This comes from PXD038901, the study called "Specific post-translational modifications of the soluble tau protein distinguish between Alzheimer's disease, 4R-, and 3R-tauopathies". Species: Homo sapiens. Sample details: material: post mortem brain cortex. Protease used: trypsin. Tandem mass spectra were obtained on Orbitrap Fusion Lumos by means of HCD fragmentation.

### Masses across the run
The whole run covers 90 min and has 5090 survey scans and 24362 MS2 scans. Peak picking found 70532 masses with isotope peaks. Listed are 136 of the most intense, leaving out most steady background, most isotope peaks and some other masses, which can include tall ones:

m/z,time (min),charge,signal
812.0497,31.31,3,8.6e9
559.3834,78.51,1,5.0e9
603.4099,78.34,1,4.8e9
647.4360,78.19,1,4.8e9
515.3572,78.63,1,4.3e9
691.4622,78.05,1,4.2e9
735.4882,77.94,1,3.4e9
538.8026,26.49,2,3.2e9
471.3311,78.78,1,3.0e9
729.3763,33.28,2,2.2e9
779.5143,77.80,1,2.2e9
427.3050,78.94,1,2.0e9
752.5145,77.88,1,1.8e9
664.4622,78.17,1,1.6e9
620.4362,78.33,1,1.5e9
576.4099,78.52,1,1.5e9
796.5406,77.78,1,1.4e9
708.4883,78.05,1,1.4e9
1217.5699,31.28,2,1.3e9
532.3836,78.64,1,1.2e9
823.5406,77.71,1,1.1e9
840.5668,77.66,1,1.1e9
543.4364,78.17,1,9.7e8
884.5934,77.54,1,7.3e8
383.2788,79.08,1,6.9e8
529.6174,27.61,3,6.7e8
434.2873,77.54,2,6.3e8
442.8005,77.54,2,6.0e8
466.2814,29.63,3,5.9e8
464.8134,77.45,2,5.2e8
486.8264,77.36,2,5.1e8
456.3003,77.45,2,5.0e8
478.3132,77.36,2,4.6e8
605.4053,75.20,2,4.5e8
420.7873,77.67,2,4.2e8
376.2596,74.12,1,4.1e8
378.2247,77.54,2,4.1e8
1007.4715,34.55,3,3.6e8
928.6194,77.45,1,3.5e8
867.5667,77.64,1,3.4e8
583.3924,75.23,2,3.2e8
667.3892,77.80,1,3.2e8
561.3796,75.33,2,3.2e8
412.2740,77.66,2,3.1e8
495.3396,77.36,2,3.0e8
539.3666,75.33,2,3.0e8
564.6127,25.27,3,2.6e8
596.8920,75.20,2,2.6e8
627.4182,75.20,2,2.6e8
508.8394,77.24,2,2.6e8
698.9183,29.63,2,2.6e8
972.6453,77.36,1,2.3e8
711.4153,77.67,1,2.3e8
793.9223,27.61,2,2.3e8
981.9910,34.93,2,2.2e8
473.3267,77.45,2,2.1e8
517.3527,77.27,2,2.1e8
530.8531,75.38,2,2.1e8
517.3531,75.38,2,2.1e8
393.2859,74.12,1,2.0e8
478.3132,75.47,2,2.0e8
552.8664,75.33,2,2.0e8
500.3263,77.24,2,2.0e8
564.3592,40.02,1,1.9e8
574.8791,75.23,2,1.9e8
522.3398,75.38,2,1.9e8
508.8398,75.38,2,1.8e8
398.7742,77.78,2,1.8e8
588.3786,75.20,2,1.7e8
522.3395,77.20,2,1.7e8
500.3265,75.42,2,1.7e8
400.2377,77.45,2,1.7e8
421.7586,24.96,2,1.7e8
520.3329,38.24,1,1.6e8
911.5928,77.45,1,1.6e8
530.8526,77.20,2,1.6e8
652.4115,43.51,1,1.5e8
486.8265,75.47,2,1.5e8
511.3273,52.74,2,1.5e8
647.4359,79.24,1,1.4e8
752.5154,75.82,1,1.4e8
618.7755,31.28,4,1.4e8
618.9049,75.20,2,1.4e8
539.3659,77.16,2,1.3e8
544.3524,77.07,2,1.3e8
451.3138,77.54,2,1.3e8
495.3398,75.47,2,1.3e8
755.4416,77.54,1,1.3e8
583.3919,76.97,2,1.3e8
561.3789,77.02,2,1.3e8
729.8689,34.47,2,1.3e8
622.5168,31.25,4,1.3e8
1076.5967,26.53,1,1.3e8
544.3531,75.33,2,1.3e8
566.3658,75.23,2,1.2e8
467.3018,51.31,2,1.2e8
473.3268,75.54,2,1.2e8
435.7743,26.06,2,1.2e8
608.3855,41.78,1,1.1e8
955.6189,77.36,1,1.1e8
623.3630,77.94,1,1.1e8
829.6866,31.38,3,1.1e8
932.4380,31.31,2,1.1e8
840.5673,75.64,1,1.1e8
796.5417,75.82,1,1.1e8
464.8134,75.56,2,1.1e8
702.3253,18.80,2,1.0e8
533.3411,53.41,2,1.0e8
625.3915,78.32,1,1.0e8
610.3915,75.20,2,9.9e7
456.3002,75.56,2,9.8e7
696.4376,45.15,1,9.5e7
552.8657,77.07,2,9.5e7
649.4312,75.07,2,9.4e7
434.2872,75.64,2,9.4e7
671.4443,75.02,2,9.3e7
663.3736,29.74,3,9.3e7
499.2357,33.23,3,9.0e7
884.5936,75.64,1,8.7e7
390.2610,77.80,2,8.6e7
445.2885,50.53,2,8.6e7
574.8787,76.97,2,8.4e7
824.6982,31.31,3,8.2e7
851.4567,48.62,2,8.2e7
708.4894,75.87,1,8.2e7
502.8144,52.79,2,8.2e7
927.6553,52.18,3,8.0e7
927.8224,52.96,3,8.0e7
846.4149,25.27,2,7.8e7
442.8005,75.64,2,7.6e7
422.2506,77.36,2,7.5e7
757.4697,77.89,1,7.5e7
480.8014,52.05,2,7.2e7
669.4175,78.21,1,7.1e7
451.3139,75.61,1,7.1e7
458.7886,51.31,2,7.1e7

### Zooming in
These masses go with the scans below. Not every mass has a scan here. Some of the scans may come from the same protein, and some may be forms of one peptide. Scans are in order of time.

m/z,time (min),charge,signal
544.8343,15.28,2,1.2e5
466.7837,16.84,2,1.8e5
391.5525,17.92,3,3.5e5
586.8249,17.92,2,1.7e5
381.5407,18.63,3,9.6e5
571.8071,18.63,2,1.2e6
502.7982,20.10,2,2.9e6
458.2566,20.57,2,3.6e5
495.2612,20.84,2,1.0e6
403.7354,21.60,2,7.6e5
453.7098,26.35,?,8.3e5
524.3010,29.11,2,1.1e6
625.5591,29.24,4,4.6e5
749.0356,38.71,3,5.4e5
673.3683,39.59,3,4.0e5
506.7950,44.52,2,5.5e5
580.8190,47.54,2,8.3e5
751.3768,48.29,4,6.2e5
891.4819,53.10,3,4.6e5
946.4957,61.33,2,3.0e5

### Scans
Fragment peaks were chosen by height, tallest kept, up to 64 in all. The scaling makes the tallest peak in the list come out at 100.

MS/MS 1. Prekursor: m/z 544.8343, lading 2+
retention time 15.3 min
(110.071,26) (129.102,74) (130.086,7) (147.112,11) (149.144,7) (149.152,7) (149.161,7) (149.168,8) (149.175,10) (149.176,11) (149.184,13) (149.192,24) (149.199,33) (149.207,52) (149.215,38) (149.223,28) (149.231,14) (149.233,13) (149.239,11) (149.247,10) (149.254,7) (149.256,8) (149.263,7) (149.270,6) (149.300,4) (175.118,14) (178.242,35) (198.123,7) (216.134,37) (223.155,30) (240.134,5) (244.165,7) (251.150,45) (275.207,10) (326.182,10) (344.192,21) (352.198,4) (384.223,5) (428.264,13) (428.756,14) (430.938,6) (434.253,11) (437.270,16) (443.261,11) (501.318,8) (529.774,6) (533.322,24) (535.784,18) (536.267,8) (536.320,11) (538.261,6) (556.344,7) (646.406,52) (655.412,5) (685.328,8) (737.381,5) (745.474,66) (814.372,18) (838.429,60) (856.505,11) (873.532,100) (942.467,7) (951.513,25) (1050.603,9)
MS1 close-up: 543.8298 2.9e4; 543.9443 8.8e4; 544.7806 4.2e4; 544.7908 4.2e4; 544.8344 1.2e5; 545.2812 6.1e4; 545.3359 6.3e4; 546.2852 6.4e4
Top candidate: SKQVIVMKR
Posterior probability: 99%
Source protein: NAD(P) transhydrogenase, mitochondrial (NNT, Q13423)
Marked peaks: 175.118 y1+; 198.123 b2-H2O+; 216.134 b2+; 326.182 b3-H2O+; 344.192 b3+; 428.756 y7-NH3++; 434.253 y3+; 437.270 y7++; 443.261 b4+; 501.318 y8++; 533.322 y4+; 536.320 parent-NH3++; 556.344 b5+; 646.406 y5+; 655.412 b6+; 745.474 y6+; 856.505 y7-NH3+; 873.532 y7+
Probably co-isolated: HLTGEFEKK, charge 2, m/z 544.79; its peaks: 147.112 y1+; 251.150 b2+; 275.207 y2+; 352.198 b3+; 538.261 b5+; 685.328 b6+; 737.381 y6+; 814.372 b7+; 838.429 y7+; 942.467 b8+; 951.513 y8+

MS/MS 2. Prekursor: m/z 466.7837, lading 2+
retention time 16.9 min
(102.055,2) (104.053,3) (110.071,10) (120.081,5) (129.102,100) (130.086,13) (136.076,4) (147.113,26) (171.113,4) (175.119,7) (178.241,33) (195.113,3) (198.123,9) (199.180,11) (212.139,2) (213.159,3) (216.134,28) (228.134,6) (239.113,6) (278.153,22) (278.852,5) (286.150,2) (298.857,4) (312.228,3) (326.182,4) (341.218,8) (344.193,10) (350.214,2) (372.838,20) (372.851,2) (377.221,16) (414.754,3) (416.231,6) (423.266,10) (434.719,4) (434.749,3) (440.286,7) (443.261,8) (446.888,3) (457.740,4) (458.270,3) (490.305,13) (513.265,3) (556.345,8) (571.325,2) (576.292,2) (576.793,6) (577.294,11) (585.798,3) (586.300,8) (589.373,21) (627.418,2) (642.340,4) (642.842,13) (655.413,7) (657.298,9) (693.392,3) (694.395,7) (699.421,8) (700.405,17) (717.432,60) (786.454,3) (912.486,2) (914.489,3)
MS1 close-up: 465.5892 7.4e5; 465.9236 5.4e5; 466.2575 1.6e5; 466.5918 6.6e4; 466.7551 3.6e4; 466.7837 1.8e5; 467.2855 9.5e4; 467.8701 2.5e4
Relative to scan 1, the neutral mass is about 156.10 Da lighter. Recurring here: that scan's b2+, b3+, b4+, b5+ and b6+. Shifted by that mass: that scan's y3+ to 278.153 (y2+ here), y4+ to 377.221 (y3+ here), y5+ to 490.305 (y4+ here), y6+ to 589.373 (y5+ here), y7+ to 717.432 (y6+ here).
Top candidate: SKQVIVMK
Posterior probability: 99%
Source protein: NAD(P) transhydrogenase, mitochondrial (NNT, Q13423)
Marked peaks: 104.053 immonium M; 129.102 y1-H2O+; 130.086 y1-NH3+; 147.113 y1+; 198.123 b2-H2O+; 213.159 internal-VI; 216.134 b2+; 228.134 internal-QV; 278.153 y2+; 312.228 internal-VIV; 326.182 b3-H2O+; 341.218 internal-QVI; 344.193 b3+; 377.221 y3+; 414.754 y7-NH3++; 423.266 y7++; 440.286 internal-QVIV; 443.261 b4+; 458.270 parent-NH3++; 490.305 y4+; 556.345 b5+; 589.373 y5+; 627.418 a6+; 655.413 b6+; 700.405 y6-NH3+; 717.432 y6+; 786.454 b7+

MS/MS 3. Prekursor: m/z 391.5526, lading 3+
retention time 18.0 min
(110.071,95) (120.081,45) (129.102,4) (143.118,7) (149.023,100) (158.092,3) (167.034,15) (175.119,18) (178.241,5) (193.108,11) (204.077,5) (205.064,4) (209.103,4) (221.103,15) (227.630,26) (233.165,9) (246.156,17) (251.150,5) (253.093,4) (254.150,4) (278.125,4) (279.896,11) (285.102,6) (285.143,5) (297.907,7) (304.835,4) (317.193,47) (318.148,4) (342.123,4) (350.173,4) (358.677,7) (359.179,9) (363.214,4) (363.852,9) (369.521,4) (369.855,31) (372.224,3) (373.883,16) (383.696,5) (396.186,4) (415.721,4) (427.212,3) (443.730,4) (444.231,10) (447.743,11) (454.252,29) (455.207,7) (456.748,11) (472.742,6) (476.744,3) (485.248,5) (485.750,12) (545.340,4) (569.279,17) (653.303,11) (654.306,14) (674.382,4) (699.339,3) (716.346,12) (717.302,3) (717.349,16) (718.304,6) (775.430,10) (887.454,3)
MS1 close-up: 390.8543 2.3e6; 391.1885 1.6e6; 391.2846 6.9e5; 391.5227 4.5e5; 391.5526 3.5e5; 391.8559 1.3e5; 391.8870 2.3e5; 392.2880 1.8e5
Top candidate: FLHTEIREK
Posterior probability: 99%
Source protein: Presequence protease, mitochondrial (PITRM1, Q5JRX3)
Marked peaks: 110.071 immonium H; 120.081 immonium F; 129.102 y1-H2O+; 233.165 a2+; 304.835 y7+++; 447.743 y7-H2O++; 456.748 y7++; 545.340 y4+; 674.382 y5+; 775.430 y6+
Probably co-isolated: HM[+15.9949]GLFDHAAR, charge 3, m/z 390.85; its peaks: 175.119 y1+; 246.156 y2+; 285.102 b2+; 317.193 y3+; 342.123 b3+; 454.252 y4+; 455.207 b4+; 569.279 y5+; 716.346 y6+; 717.302 b6+

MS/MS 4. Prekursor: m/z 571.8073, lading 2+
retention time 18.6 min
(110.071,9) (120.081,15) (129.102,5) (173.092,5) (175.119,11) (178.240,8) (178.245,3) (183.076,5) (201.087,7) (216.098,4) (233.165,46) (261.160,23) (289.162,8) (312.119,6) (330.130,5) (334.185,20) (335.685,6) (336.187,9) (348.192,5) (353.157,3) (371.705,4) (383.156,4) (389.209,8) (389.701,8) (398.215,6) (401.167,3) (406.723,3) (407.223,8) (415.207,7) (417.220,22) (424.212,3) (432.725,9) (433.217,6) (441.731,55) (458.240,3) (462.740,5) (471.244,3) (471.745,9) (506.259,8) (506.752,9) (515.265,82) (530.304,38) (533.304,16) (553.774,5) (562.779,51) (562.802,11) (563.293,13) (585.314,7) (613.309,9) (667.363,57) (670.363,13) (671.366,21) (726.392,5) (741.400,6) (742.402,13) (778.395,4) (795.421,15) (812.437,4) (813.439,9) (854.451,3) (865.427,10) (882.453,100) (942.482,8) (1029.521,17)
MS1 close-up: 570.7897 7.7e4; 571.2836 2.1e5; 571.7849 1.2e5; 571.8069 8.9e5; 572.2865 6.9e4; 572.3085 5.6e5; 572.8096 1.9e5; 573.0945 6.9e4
Top candidate: IFSQHLQNR
Posterior probability: 99%
Source protein: Presequence protease, mitochondrial (PITRM1, Q5JRX3)
Marked peaks: 110.071 immonium H; 120.081 immonium F; 175.119 y1+; 216.098 internal-SQ; 233.165 a2+; 261.160 b2+; 289.162 y2+; 334.185 y5++; 348.192 b3+; 353.157 internal-SQH; 389.701 y6-NH3++; 398.215 y6++; 417.220 y3+; 432.725 y7-H2O++; 433.217 y7-NH3++; 441.731 y7++; 458.240 b4-H2O+; 506.259 y8-H2O++; 506.752 y8-NH3++; 515.265 y8++; 530.304 y4+; 562.802 parent-H2O++; 563.293 parent-NH3++; 585.314 a5+; 613.309 b5+; 667.363 y5+; 726.392 b6+; 778.395 y6-NH3+; 795.421 y6+; 854.451 b7+; 865.427 y7-NH3+; 882.453 y7+; 1029.521 y8+

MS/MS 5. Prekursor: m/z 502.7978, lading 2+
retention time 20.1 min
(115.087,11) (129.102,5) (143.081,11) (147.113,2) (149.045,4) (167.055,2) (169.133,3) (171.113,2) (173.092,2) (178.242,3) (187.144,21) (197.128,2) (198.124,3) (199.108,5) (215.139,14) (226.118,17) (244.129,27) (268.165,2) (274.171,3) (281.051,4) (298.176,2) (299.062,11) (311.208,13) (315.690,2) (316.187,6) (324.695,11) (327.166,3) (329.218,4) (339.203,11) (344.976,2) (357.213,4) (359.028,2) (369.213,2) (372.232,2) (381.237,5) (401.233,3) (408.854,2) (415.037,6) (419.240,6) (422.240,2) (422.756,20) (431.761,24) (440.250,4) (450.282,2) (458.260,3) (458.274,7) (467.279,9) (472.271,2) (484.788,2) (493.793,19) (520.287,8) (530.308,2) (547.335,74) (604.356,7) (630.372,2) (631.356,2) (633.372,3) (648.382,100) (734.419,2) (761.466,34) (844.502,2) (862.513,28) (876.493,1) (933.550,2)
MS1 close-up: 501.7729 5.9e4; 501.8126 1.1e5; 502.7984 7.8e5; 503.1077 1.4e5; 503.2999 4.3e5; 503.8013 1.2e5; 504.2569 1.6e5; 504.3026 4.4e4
Top candidate: AATITPFRK
Posterior probability: 99%
Source protein: NAD(P) transhydrogenase, mitochondrial (NNT, Q13423)
Marked peaks: 115.087 a2+; 129.102 y1-H2O+; 143.081 b2+; 147.113 y1+; 171.113 internal-TP-CO; 173.092 internal-AT; 187.144 internal-TI-CO; 197.128 internal-TI-H2O; 199.108 internal-TP; 215.139 internal-TI; 226.118 b3-H2O+; 244.129 b3+; 274.171 y4++; 298.176 internal-TIT-H2O; 315.690 y5-H2O++; 316.187 internal-TIT; 324.695 y5++; 329.218 a4+; 339.203 b4-H2O+; 357.213 b4+; 372.232 y6-H2O++; 381.237 y6++; 422.756 y7-H2O++; 431.761 y7++; 440.250 b5-H2O+; 450.282 y3+; 458.260 b5+; 458.274 y8-H2O++; 467.279 y8++; 493.793 parent-H2O++; 530.308 y4-NH3+; 547.335 y4+; 630.372 y5-H2O+; 631.356 y5-NH3+; 648.382 y5+; 761.466 y6+; 844.502 y7-H2O+; 862.513 y7+; 933.550 y8+

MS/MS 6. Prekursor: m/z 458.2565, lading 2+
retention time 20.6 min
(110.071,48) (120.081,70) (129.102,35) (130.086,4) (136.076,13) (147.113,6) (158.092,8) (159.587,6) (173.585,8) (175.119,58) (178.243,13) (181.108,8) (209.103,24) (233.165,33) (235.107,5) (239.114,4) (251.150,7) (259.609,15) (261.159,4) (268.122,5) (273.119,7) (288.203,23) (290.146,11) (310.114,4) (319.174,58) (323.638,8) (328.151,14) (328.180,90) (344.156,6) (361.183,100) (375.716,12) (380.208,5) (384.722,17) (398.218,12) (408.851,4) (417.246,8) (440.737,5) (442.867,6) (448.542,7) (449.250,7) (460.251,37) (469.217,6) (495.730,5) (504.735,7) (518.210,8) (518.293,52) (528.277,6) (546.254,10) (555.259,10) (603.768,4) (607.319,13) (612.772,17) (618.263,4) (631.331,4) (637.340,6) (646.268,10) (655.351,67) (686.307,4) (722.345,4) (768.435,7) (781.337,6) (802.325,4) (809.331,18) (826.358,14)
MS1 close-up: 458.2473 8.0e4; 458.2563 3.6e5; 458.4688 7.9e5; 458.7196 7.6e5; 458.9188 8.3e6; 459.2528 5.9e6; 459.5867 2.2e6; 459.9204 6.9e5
Relative to scan 3, the neutral mass is about 257.14 Da lighter. Moved by the same mass, divided by the ion's charge: scan 3's y4+ to 288.203 (y2+ here), y5+ to 417.246 (y3+ here), y6+ to 518.293 (y4+ here), y7++ to 328.180 (y5++ here).
Top candidate: FLHTEIR
Posterior probability: 99%
Source protein: Presequence protease, mitochondrial (PITRM1, Q5JRX3)
Marked peaks: 110.071 immonium H; 120.081 immonium F; 158.092 y1-NH3+; 175.119 y1+; 233.165 a2+; 239.114 internal-HT; 251.150 internal-LH; 261.159 b2+; 288.203 y2+; 319.174 y5-H2O++; 328.180 y5++; 375.716 y6-H2O++; 380.208 b3-H2O+; 384.722 y6++; 398.218 b3+; 417.246 y3+; 449.250 parent-H2O++; 518.293 y4+; 637.340 y5-H2O+; 655.351 y5+; 768.435 y6+
Probably co-isolated: HAHGDQYKATDFVADR, charge 4, m/z 458.47; its peaks: 209.103 b2+; 290.146 y2+; 361.183 y3+; 460.251 y4+; 518.210 b5+; 607.319 y5+; 646.268 b6+; 722.345 y6+; 809.331 b7+

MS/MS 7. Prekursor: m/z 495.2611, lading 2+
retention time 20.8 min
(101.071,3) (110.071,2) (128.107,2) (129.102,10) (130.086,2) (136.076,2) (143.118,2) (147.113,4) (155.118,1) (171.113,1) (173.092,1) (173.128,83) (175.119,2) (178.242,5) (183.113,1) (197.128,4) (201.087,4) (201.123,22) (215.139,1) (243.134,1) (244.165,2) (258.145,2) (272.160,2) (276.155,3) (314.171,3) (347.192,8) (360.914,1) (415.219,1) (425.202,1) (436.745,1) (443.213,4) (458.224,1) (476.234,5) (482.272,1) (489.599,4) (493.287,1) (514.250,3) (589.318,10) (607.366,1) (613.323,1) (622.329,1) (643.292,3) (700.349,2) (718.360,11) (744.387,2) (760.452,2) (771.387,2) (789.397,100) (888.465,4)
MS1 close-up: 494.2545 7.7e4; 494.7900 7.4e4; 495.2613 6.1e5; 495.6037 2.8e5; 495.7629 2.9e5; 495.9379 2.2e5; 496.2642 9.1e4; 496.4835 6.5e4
Top candidate: TVAELEAEK
Posterior probability: 99%
Source protein: NAD(P) transhydrogenase, mitochondrial (NNT, Q13423)
Marked peaks: 129.102 y1-H2O+; 130.086 y1-NH3+; 143.118 internal-VA-CO; 147.113 y1+; 171.113 internal-VA; 173.092 internal-AE-CO; 173.128 a2+; 183.113 b2-H2O+; 201.087 internal-AE; 201.123 b2+; 215.139 internal-EL-CO; 243.134 internal-EL; 244.165 a3+; 258.145 y2-H2O+; 272.160 b3+; 276.155 y2+; 314.171 internal-AEL; 347.192 y3+; 443.213 internal-AELE; 458.224 y4-H2O+; 476.234 y4+; 589.318 y5+; 700.349 y6-H2O+; 718.360 y6+; 771.387 y7-H2O+; 789.397 y7+; 888.465 y8+

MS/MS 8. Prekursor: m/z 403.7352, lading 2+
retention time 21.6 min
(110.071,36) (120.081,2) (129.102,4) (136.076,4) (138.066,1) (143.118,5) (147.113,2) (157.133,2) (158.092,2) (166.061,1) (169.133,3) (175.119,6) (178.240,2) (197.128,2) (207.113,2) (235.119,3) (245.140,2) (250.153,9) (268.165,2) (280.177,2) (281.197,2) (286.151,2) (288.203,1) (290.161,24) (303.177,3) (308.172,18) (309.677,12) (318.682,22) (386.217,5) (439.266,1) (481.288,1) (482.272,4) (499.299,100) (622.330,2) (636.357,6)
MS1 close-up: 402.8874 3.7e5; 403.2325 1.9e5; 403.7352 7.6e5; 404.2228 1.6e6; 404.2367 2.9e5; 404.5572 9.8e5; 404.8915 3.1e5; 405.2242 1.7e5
Top candidate: GIHPVAGR
Posterior probability: 95%
Source protein: NAD(P) transhydrogenase, mitochondrial (NNT, Q13423)
Marked peaks: 110.071 immonium H; 143.118 a2+; 158.092 y1-NH3+; 169.133 internal-PV-CO; 175.119 y1+; 197.128 internal-PV; 235.119 internal-HP; 250.153 y5++; 268.165 internal-PVA; 280.177 a3+; 286.151 y3-NH3+; 290.161 b3-H2O+; 303.177 y3+; 308.172 b3+; 318.682 y6++; 482.272 y5-NH3+; 499.299 y5+; 636.357 y6+

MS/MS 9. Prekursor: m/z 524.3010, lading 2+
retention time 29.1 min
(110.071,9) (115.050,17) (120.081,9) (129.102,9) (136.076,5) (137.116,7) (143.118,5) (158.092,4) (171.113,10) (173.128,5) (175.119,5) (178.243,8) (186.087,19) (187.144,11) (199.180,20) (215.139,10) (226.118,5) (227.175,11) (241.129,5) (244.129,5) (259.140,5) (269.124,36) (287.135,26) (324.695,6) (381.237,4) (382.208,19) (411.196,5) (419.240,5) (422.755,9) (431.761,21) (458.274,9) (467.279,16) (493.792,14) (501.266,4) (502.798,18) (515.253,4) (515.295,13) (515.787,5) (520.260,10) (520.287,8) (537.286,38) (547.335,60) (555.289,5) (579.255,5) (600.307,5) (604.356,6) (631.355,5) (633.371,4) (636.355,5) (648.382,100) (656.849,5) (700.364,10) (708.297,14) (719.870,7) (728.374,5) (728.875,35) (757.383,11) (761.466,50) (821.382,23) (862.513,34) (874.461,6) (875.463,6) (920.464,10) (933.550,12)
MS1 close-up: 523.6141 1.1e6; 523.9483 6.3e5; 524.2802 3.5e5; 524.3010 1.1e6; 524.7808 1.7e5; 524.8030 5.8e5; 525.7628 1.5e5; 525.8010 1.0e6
Compared with scan 5, the neutral mass is about 43.01 Da heavier. Recurring here: that scan's y5+, y5++, y6+, y6++, y7+, y7++, y8+ and y8++. Moved by the same mass: that scan's b2+ to 186.087, b3+ to 287.135, b5+ to 501.266.
Top candidate: [+43.0058]-AATITPFRK
Posterior probability: 85%
Lower-ranked matches: none of these (15%)
Source protein: NAD(P) transhydrogenase, mitochondrial (NNT, Q13423)
Marked peaks: 115.050 b1+; 120.081 immonium F; 129.102 y1-H2O+; 158.092 a2+; 186.087 b2+; 187.144 internal-TI-CO; 215.139 internal-TI; 259.140 a3+; 269.124 b3-H2O+; 287.135 b3+; 324.695 y5++; 381.237 y6++; 382.208 b4-H2O+; 422.755 y7-H2O++; 431.761 y7++; 458.274 y8-H2O++; 467.279 y8++; 501.266 b5+; 515.295 parent-H2O++; 515.787 parent-NH3++; 547.335 y4+; 631.355 y5-NH3+; 648.382 y5+; 761.466 y6+; 862.513 y7+; 933.550 y8+

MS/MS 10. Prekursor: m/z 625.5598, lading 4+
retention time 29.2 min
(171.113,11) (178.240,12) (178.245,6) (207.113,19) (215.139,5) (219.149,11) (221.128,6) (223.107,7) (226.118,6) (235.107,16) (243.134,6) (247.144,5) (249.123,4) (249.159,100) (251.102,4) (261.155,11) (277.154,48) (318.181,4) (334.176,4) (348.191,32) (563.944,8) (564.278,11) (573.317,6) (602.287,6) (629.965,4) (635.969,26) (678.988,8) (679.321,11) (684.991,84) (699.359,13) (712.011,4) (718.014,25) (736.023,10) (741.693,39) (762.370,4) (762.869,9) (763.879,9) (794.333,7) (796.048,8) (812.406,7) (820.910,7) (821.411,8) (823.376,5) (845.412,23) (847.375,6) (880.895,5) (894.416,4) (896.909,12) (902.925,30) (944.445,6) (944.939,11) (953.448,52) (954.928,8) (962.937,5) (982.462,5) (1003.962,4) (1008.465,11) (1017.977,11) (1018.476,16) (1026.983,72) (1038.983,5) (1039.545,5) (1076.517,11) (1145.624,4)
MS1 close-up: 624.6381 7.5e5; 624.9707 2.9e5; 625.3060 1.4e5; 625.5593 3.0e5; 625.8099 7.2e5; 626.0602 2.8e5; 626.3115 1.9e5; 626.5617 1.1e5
Top candidate: LYAVFTDYEHDKVSRDEAVNK
Posterior probability: 99%
Source protein: Polyribonucleotide nucleotidyltransferase 1, mitochondrial (PNPT1, Q8TCS8)
Marked peaks: 171.113 internal-AV; 207.113 internal-YA-CO; 219.149 internal-VF-CO; 221.128 internal-FT-CO; 235.107 internal-YA; 247.144 internal-VF; 249.123 internal-FT; 249.159 a2+; 261.155 y2+; 277.154 b2+; 318.181 internal-AVF; 334.176 internal-YAV; 348.191 b3+; 563.944 y14+++; 564.278 y14+++ isotope; 573.317 y10++; 602.287 y15+++; 635.969 y16+++; 684.991 y17+++; 699.359 y12++; 718.014 y18+++; 741.693 y19+++; 763.879 y13++; 796.048 y20+++; 845.412 y14++; 894.416 y15-NH3++; 902.925 y15++; 944.445 y16-H2O++; 944.939 y16-NH3++; 953.448 y16++; 1017.977 y17-H2O++; 1018.476 y17-NH3++; 1026.983 y17++; 1076.517 y18++; 1145.624 y10+

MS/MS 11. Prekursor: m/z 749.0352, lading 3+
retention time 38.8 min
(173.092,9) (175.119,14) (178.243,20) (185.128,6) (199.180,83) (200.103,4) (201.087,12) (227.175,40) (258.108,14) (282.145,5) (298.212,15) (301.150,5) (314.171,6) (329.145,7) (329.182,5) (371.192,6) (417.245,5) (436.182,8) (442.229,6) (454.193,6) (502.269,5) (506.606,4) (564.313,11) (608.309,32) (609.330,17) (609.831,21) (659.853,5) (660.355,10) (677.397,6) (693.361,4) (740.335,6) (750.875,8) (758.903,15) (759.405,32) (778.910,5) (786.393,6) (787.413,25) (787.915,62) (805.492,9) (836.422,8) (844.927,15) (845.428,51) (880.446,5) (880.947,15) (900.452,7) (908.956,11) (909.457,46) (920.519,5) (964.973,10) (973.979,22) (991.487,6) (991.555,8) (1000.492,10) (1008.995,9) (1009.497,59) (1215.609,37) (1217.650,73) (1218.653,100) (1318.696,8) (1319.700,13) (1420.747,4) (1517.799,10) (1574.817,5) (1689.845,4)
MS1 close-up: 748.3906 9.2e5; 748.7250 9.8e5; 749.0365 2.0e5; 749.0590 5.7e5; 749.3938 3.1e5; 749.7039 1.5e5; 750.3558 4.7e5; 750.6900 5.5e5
Top candidate: MTAQELAN[+0.9840]GIPDSGHLYASIR
Posterior probability: 90%
Source protein: Presequence protease, mitochondrial (PITRM1, Q5JRX3)
Marked peaks: 175.119 y1+; 502.269 y9++; 608.309 y11++; 609.330 y5+; 693.361 y13++; 750.875 y14++; 786.393 y15++; 1215.609 y11+

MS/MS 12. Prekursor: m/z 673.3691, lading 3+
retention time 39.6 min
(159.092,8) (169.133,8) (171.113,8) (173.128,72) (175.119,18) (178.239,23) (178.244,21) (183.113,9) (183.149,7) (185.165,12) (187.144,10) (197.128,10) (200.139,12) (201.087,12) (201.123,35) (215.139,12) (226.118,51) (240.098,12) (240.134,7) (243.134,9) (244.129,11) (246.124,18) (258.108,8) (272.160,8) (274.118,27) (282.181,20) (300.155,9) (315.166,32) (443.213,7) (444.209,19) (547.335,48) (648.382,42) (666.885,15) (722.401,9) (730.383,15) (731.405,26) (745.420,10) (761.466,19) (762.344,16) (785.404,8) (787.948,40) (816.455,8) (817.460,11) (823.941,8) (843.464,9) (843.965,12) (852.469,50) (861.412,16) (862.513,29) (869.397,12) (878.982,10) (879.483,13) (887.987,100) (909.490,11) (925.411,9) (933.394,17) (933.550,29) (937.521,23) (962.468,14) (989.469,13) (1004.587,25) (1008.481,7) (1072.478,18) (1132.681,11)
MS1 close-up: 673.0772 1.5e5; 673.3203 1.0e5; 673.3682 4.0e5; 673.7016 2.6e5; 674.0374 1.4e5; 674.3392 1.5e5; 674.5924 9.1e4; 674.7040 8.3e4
Compared with scan 9, this peptide measures about 970.50 Da heavier. Shared peaks include that scan's y4+, y5+, y6+, y7+ and y8+.
Top candidate: [+43.0058]-TVAELEAEKAATITPFRK
Posterior probability: 90%
Source protein: NAD(P) transhydrogenase, mitochondrial (NNT, Q13423)
Marked peaks: 171.113 internal-VA; 187.144 internal-TI-CO; 197.128 internal-TI-H2O; 200.139 internal-KA; 201.087 internal-AE; 215.139 internal-TI; 226.118 b2-H2O+; 243.134 internal-EL; 244.129 b2+; 300.155 internal-VAE; 315.166 b3+; 443.213 internal-AELE; 444.209 b4+; 547.335 y4+; 648.382 y5+; 666.885 y12++; 722.401 y13-H2O++; 731.405 y13++; 761.466 y6+; 787.948 y14++; 843.464 y15-H2O++; 843.965 y15-H2O++ isotope; 852.469 y15++; 862.513 y7+; 878.982 y16-H2O++; 879.483 y16-H2O++ isotope; 887.987 y16++; 933.550 y8+; 937.521 y17++; 1004.587 y9+; 1132.681 y10+

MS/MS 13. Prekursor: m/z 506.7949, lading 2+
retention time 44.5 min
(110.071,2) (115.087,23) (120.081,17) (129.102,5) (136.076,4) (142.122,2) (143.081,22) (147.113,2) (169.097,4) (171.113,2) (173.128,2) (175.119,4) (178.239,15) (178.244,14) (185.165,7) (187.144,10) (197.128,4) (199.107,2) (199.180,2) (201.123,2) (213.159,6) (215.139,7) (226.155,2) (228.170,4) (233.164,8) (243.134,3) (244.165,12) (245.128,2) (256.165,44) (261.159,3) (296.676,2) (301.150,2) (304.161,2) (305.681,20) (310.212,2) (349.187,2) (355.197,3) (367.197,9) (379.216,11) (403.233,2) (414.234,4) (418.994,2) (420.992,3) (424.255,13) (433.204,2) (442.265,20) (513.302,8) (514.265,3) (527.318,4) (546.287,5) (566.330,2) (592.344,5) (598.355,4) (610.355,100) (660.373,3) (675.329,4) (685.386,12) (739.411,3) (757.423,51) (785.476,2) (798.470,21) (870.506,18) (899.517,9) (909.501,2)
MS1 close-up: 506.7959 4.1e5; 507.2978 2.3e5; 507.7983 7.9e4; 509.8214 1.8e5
Top candidate: [+43.0058]-VIFPAPTPK
Posterior probability: 80%
Lower-ranked matches: none of these (20%)
Source protein: NAD(P) transhydrogenase, mitochondrial (NNT, Q13423), if the peptide is right
Marked peaks: 115.087 a1+; 120.081 immonium F; 129.102 y1-H2O+; 143.081 b1+; 147.113 y1+; 169.097 internal-PA; 171.113 internal-PT-CO; 199.107 internal-PT; 226.155 y2-H2O+; 228.170 a2+; 233.164 internal-IF-CO; 244.165 y2+; 245.128 internal-FP; 256.165 b2+; 261.159 internal-IF; 296.676 y6-H2O++; 305.681 y6++; 367.197 internal-PAPT; 379.216 y7++; 403.233 b3+; 424.255 y4-H2O+; 442.265 y4+; 513.302 y5+; 592.344 y6-H2O+; 610.355 y6+; 739.411 y7-H2O+; 757.423 y7+; 870.506 y8+

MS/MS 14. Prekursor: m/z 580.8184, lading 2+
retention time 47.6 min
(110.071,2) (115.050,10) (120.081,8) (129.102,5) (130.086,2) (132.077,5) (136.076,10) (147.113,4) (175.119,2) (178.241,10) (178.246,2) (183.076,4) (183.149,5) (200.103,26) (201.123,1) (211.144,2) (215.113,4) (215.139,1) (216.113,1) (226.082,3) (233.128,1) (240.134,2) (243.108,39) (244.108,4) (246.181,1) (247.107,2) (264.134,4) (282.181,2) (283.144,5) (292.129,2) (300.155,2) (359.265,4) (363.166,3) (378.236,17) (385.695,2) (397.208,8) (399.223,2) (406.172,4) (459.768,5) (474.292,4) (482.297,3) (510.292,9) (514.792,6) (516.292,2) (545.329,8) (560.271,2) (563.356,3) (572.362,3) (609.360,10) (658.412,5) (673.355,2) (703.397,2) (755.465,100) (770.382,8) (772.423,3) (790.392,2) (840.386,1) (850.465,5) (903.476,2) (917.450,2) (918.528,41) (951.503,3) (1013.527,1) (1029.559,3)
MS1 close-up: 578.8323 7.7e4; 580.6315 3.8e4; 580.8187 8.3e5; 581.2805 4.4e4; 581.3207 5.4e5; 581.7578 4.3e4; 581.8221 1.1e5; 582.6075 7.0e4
Top candidate: [+43.0058]-AQYPIADLVK
Posterior probability: 85%
Lower-ranked matches: none of these (15%)
Source protein: NAD(P) transhydrogenase, mitochondrial (NNT, Q13423)
Marked peaks: 115.050 b1+; 129.102 y1-H2O+; 130.086 y1-NH3+; 136.076 immonium Y; 147.113 y1+; 183.149 internal-PI-CO; 211.144 internal-PI; 215.113 a2+; 226.082 b2-NH3+; 243.108 b2+; 246.181 y2+; 264.134 internal-QY-CO; 282.181 internal-PIA; 292.129 internal-QY; 300.155 internal-IAD; 359.265 y3+; 378.236 y7++; 397.208 internal-PIAD; 399.223 internal-ADLV; 406.172 b3+; 459.768 y8++; 474.292 y4+; 510.292 internal-PIADL; 514.792 y9-H2O++; 545.329 y5+; 609.360 internal-PIADLV; 658.412 y6+; 755.465 y7+; 918.528 y8+; 1029.559 y9-NH3+

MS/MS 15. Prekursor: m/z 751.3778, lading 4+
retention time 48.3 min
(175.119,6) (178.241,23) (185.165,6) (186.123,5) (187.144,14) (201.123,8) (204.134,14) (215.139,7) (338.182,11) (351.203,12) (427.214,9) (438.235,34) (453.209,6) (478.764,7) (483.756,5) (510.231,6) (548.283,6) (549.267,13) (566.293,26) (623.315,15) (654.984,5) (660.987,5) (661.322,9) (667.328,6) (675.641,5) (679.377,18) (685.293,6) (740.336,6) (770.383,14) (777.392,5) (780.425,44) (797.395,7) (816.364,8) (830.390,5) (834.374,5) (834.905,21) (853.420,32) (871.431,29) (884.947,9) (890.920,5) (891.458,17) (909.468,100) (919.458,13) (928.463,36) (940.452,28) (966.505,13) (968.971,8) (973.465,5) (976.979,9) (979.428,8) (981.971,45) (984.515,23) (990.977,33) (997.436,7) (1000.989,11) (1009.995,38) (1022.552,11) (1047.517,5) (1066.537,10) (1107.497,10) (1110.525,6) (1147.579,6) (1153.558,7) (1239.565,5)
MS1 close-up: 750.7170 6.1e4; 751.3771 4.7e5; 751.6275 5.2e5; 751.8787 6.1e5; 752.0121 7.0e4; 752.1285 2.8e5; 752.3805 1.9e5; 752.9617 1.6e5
Top candidate: LSHN[+0.9840]GIFTLYSYRDPNTIETLQSFGK
Posterior probability: 98%
Source protein: Presequence protease, mitochondrial (PITRM1, Q5JRX3)
Marked peaks: 186.123 y2-H2O+; 187.144 internal-TL-CO; 201.123 b2+; 204.134 y2+; 215.139 internal-TL; 338.182 b3+; 351.203 y3+; 427.214 b8-H2O++; 438.235 y4+; 453.209 b4+; 483.756 b9-H2O++; 510.231 b5+; 548.283 y5-H2O+; 549.267 y5-NH3+; 566.293 y5+; 623.315 b6+; 660.987 b17+++; 661.322 b17+++ isotope; 679.377 y6+; 770.383 b7+; 777.392 b13++; 780.425 y7+; 834.905 b14++; 853.420 b8-H2O+; 871.431 b8+; 884.947 y15++; 891.458 y8-H2O+; 909.468 y8+; 919.458 y16-H2O++; 928.463 y16++; 940.452 b16++; 966.505 b9-H2O+; 981.971 b17-H2O++; 984.515 b9+; 990.977 b17++; 1000.989 y17-H2O++; 1009.995 y17++; 1022.552 y9+; 1047.517 b18++; 1066.537 y18++; 1147.579 b10+; 1153.558 b20-H2O++

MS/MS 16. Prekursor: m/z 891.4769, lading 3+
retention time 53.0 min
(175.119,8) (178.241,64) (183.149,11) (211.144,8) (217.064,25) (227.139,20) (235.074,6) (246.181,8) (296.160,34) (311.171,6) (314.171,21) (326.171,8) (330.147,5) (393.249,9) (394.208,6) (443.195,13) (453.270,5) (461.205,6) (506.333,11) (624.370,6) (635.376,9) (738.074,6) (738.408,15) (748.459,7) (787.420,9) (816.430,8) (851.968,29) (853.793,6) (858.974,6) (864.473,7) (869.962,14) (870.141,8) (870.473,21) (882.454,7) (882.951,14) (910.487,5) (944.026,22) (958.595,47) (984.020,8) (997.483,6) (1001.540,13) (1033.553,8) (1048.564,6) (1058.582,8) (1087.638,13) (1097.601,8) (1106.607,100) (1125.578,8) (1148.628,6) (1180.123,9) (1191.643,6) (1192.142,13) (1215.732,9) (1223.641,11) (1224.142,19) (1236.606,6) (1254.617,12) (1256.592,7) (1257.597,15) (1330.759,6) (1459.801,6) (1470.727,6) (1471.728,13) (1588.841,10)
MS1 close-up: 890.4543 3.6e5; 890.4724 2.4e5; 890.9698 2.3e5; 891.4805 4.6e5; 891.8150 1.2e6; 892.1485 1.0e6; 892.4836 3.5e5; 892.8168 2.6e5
Top candidate: [+43.0058]-ALSM[+15.9949]PLNGLKEEDKEPLIELFVK
Posterior probability: 55%
Lower-ranked matches: [+43.0058]-ALSMP[+15.9949]LNGLKEEDKEPLIELFVK (20%); none of these (25%)
Localization is not certain.
Source protein: Chloride intracellular channel protein 4 (CLIC4, Q9Y696), if the peptide is right
Marked peaks (best match): 246.181 y2+; 393.249 y3+; 453.270 internal-EPLI; 506.333 y4+; 635.376 y5+; 748.459 y6+; 858.974 y14++; 870.141 parent-CH4SO+++; 870.473 parent-CH4SO+++ isotope; 944.026 y16++; 958.595 y8+; 1087.638 y9+; 1097.601 y19-NH3++; 1215.732 y10+; 1330.759 y11+; 1459.801 y12+; 1588.841 y13+

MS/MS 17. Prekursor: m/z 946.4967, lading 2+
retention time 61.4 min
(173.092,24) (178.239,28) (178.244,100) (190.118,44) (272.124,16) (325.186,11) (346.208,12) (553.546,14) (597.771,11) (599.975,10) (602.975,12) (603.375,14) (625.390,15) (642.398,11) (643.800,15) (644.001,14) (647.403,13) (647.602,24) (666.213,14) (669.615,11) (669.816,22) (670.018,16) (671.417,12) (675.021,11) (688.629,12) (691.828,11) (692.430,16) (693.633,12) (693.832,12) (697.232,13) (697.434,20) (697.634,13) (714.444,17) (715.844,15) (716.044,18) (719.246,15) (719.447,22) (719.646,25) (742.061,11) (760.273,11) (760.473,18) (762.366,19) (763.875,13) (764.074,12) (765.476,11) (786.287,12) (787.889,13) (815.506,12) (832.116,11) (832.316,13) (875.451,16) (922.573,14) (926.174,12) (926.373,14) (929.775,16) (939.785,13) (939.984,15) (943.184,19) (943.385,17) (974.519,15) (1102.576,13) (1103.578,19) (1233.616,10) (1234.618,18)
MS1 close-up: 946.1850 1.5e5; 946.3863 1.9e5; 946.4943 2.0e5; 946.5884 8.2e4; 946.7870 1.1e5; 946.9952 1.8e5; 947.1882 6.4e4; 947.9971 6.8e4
Top candidate: unassigned

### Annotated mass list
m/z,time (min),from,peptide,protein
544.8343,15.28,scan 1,SKQVIVMKR,NNT
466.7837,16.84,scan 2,SKQVIVMK,NNT
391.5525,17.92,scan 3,FLHTEIREK,PITRM1
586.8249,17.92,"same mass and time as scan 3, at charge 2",FLHTEIREK,PITRM1
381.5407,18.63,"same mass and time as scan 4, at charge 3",IFSQHLQNR,PITRM1
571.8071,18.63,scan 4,IFSQHLQNR,PITRM1
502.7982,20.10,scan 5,AATITPFRK,NNT
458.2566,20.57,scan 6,FLHTEIR,PITRM1
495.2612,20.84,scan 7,TVAELEAEK,NNT
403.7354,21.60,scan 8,GIHPVAGR,NNT
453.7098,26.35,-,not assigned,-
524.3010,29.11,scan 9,[+43.0058]-AATITPFRK,NNT
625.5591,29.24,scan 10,LYAVFTDYEHDKVSRDEAVNK,PNPT1
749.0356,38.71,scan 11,MTAQELAN[+0.9840]GIPDSGHLYASIR,PITRM1
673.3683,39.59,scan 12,[+43.0058]-TVAELEAEKAATITPFRK,NNT
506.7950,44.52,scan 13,[+43.0058]-VIFPAPTPK (uncertain),"NNT, if the peptide is right"
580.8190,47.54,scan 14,[+43.0058]-AQYPIADLVK,NNT
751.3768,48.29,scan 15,LSHN[+0.9840]GIFTLYSYRDPNTIETLQSFGK,PITRM1
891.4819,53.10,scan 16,[+43.0058]-ALSM[+15.9949]PLNGLKEEDKEPLIELFVK (uncertain),"CLIC4, if the peptide is right"
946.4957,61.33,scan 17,not assigned,-

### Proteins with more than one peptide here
- Scans 1, 2, 5, 7, 8, 9, 12 and 14: 7 peptides of NAD(P) transhydrogenase, mitochondrial (NNT, Q13423). These scans cover residues 454-471, 940-949, 961-968 and 1035-1043 of its 1086 residues. Scan 13 may belong here too.
- Scans 3, 4, 6, 11 and 15: 5 peptides of Presequence protease, mitochondrial (PITRM1, Q5JRX3). These scans cover residues 216-224, 705-725, 894-902 and 912-937 of its 1037 residues.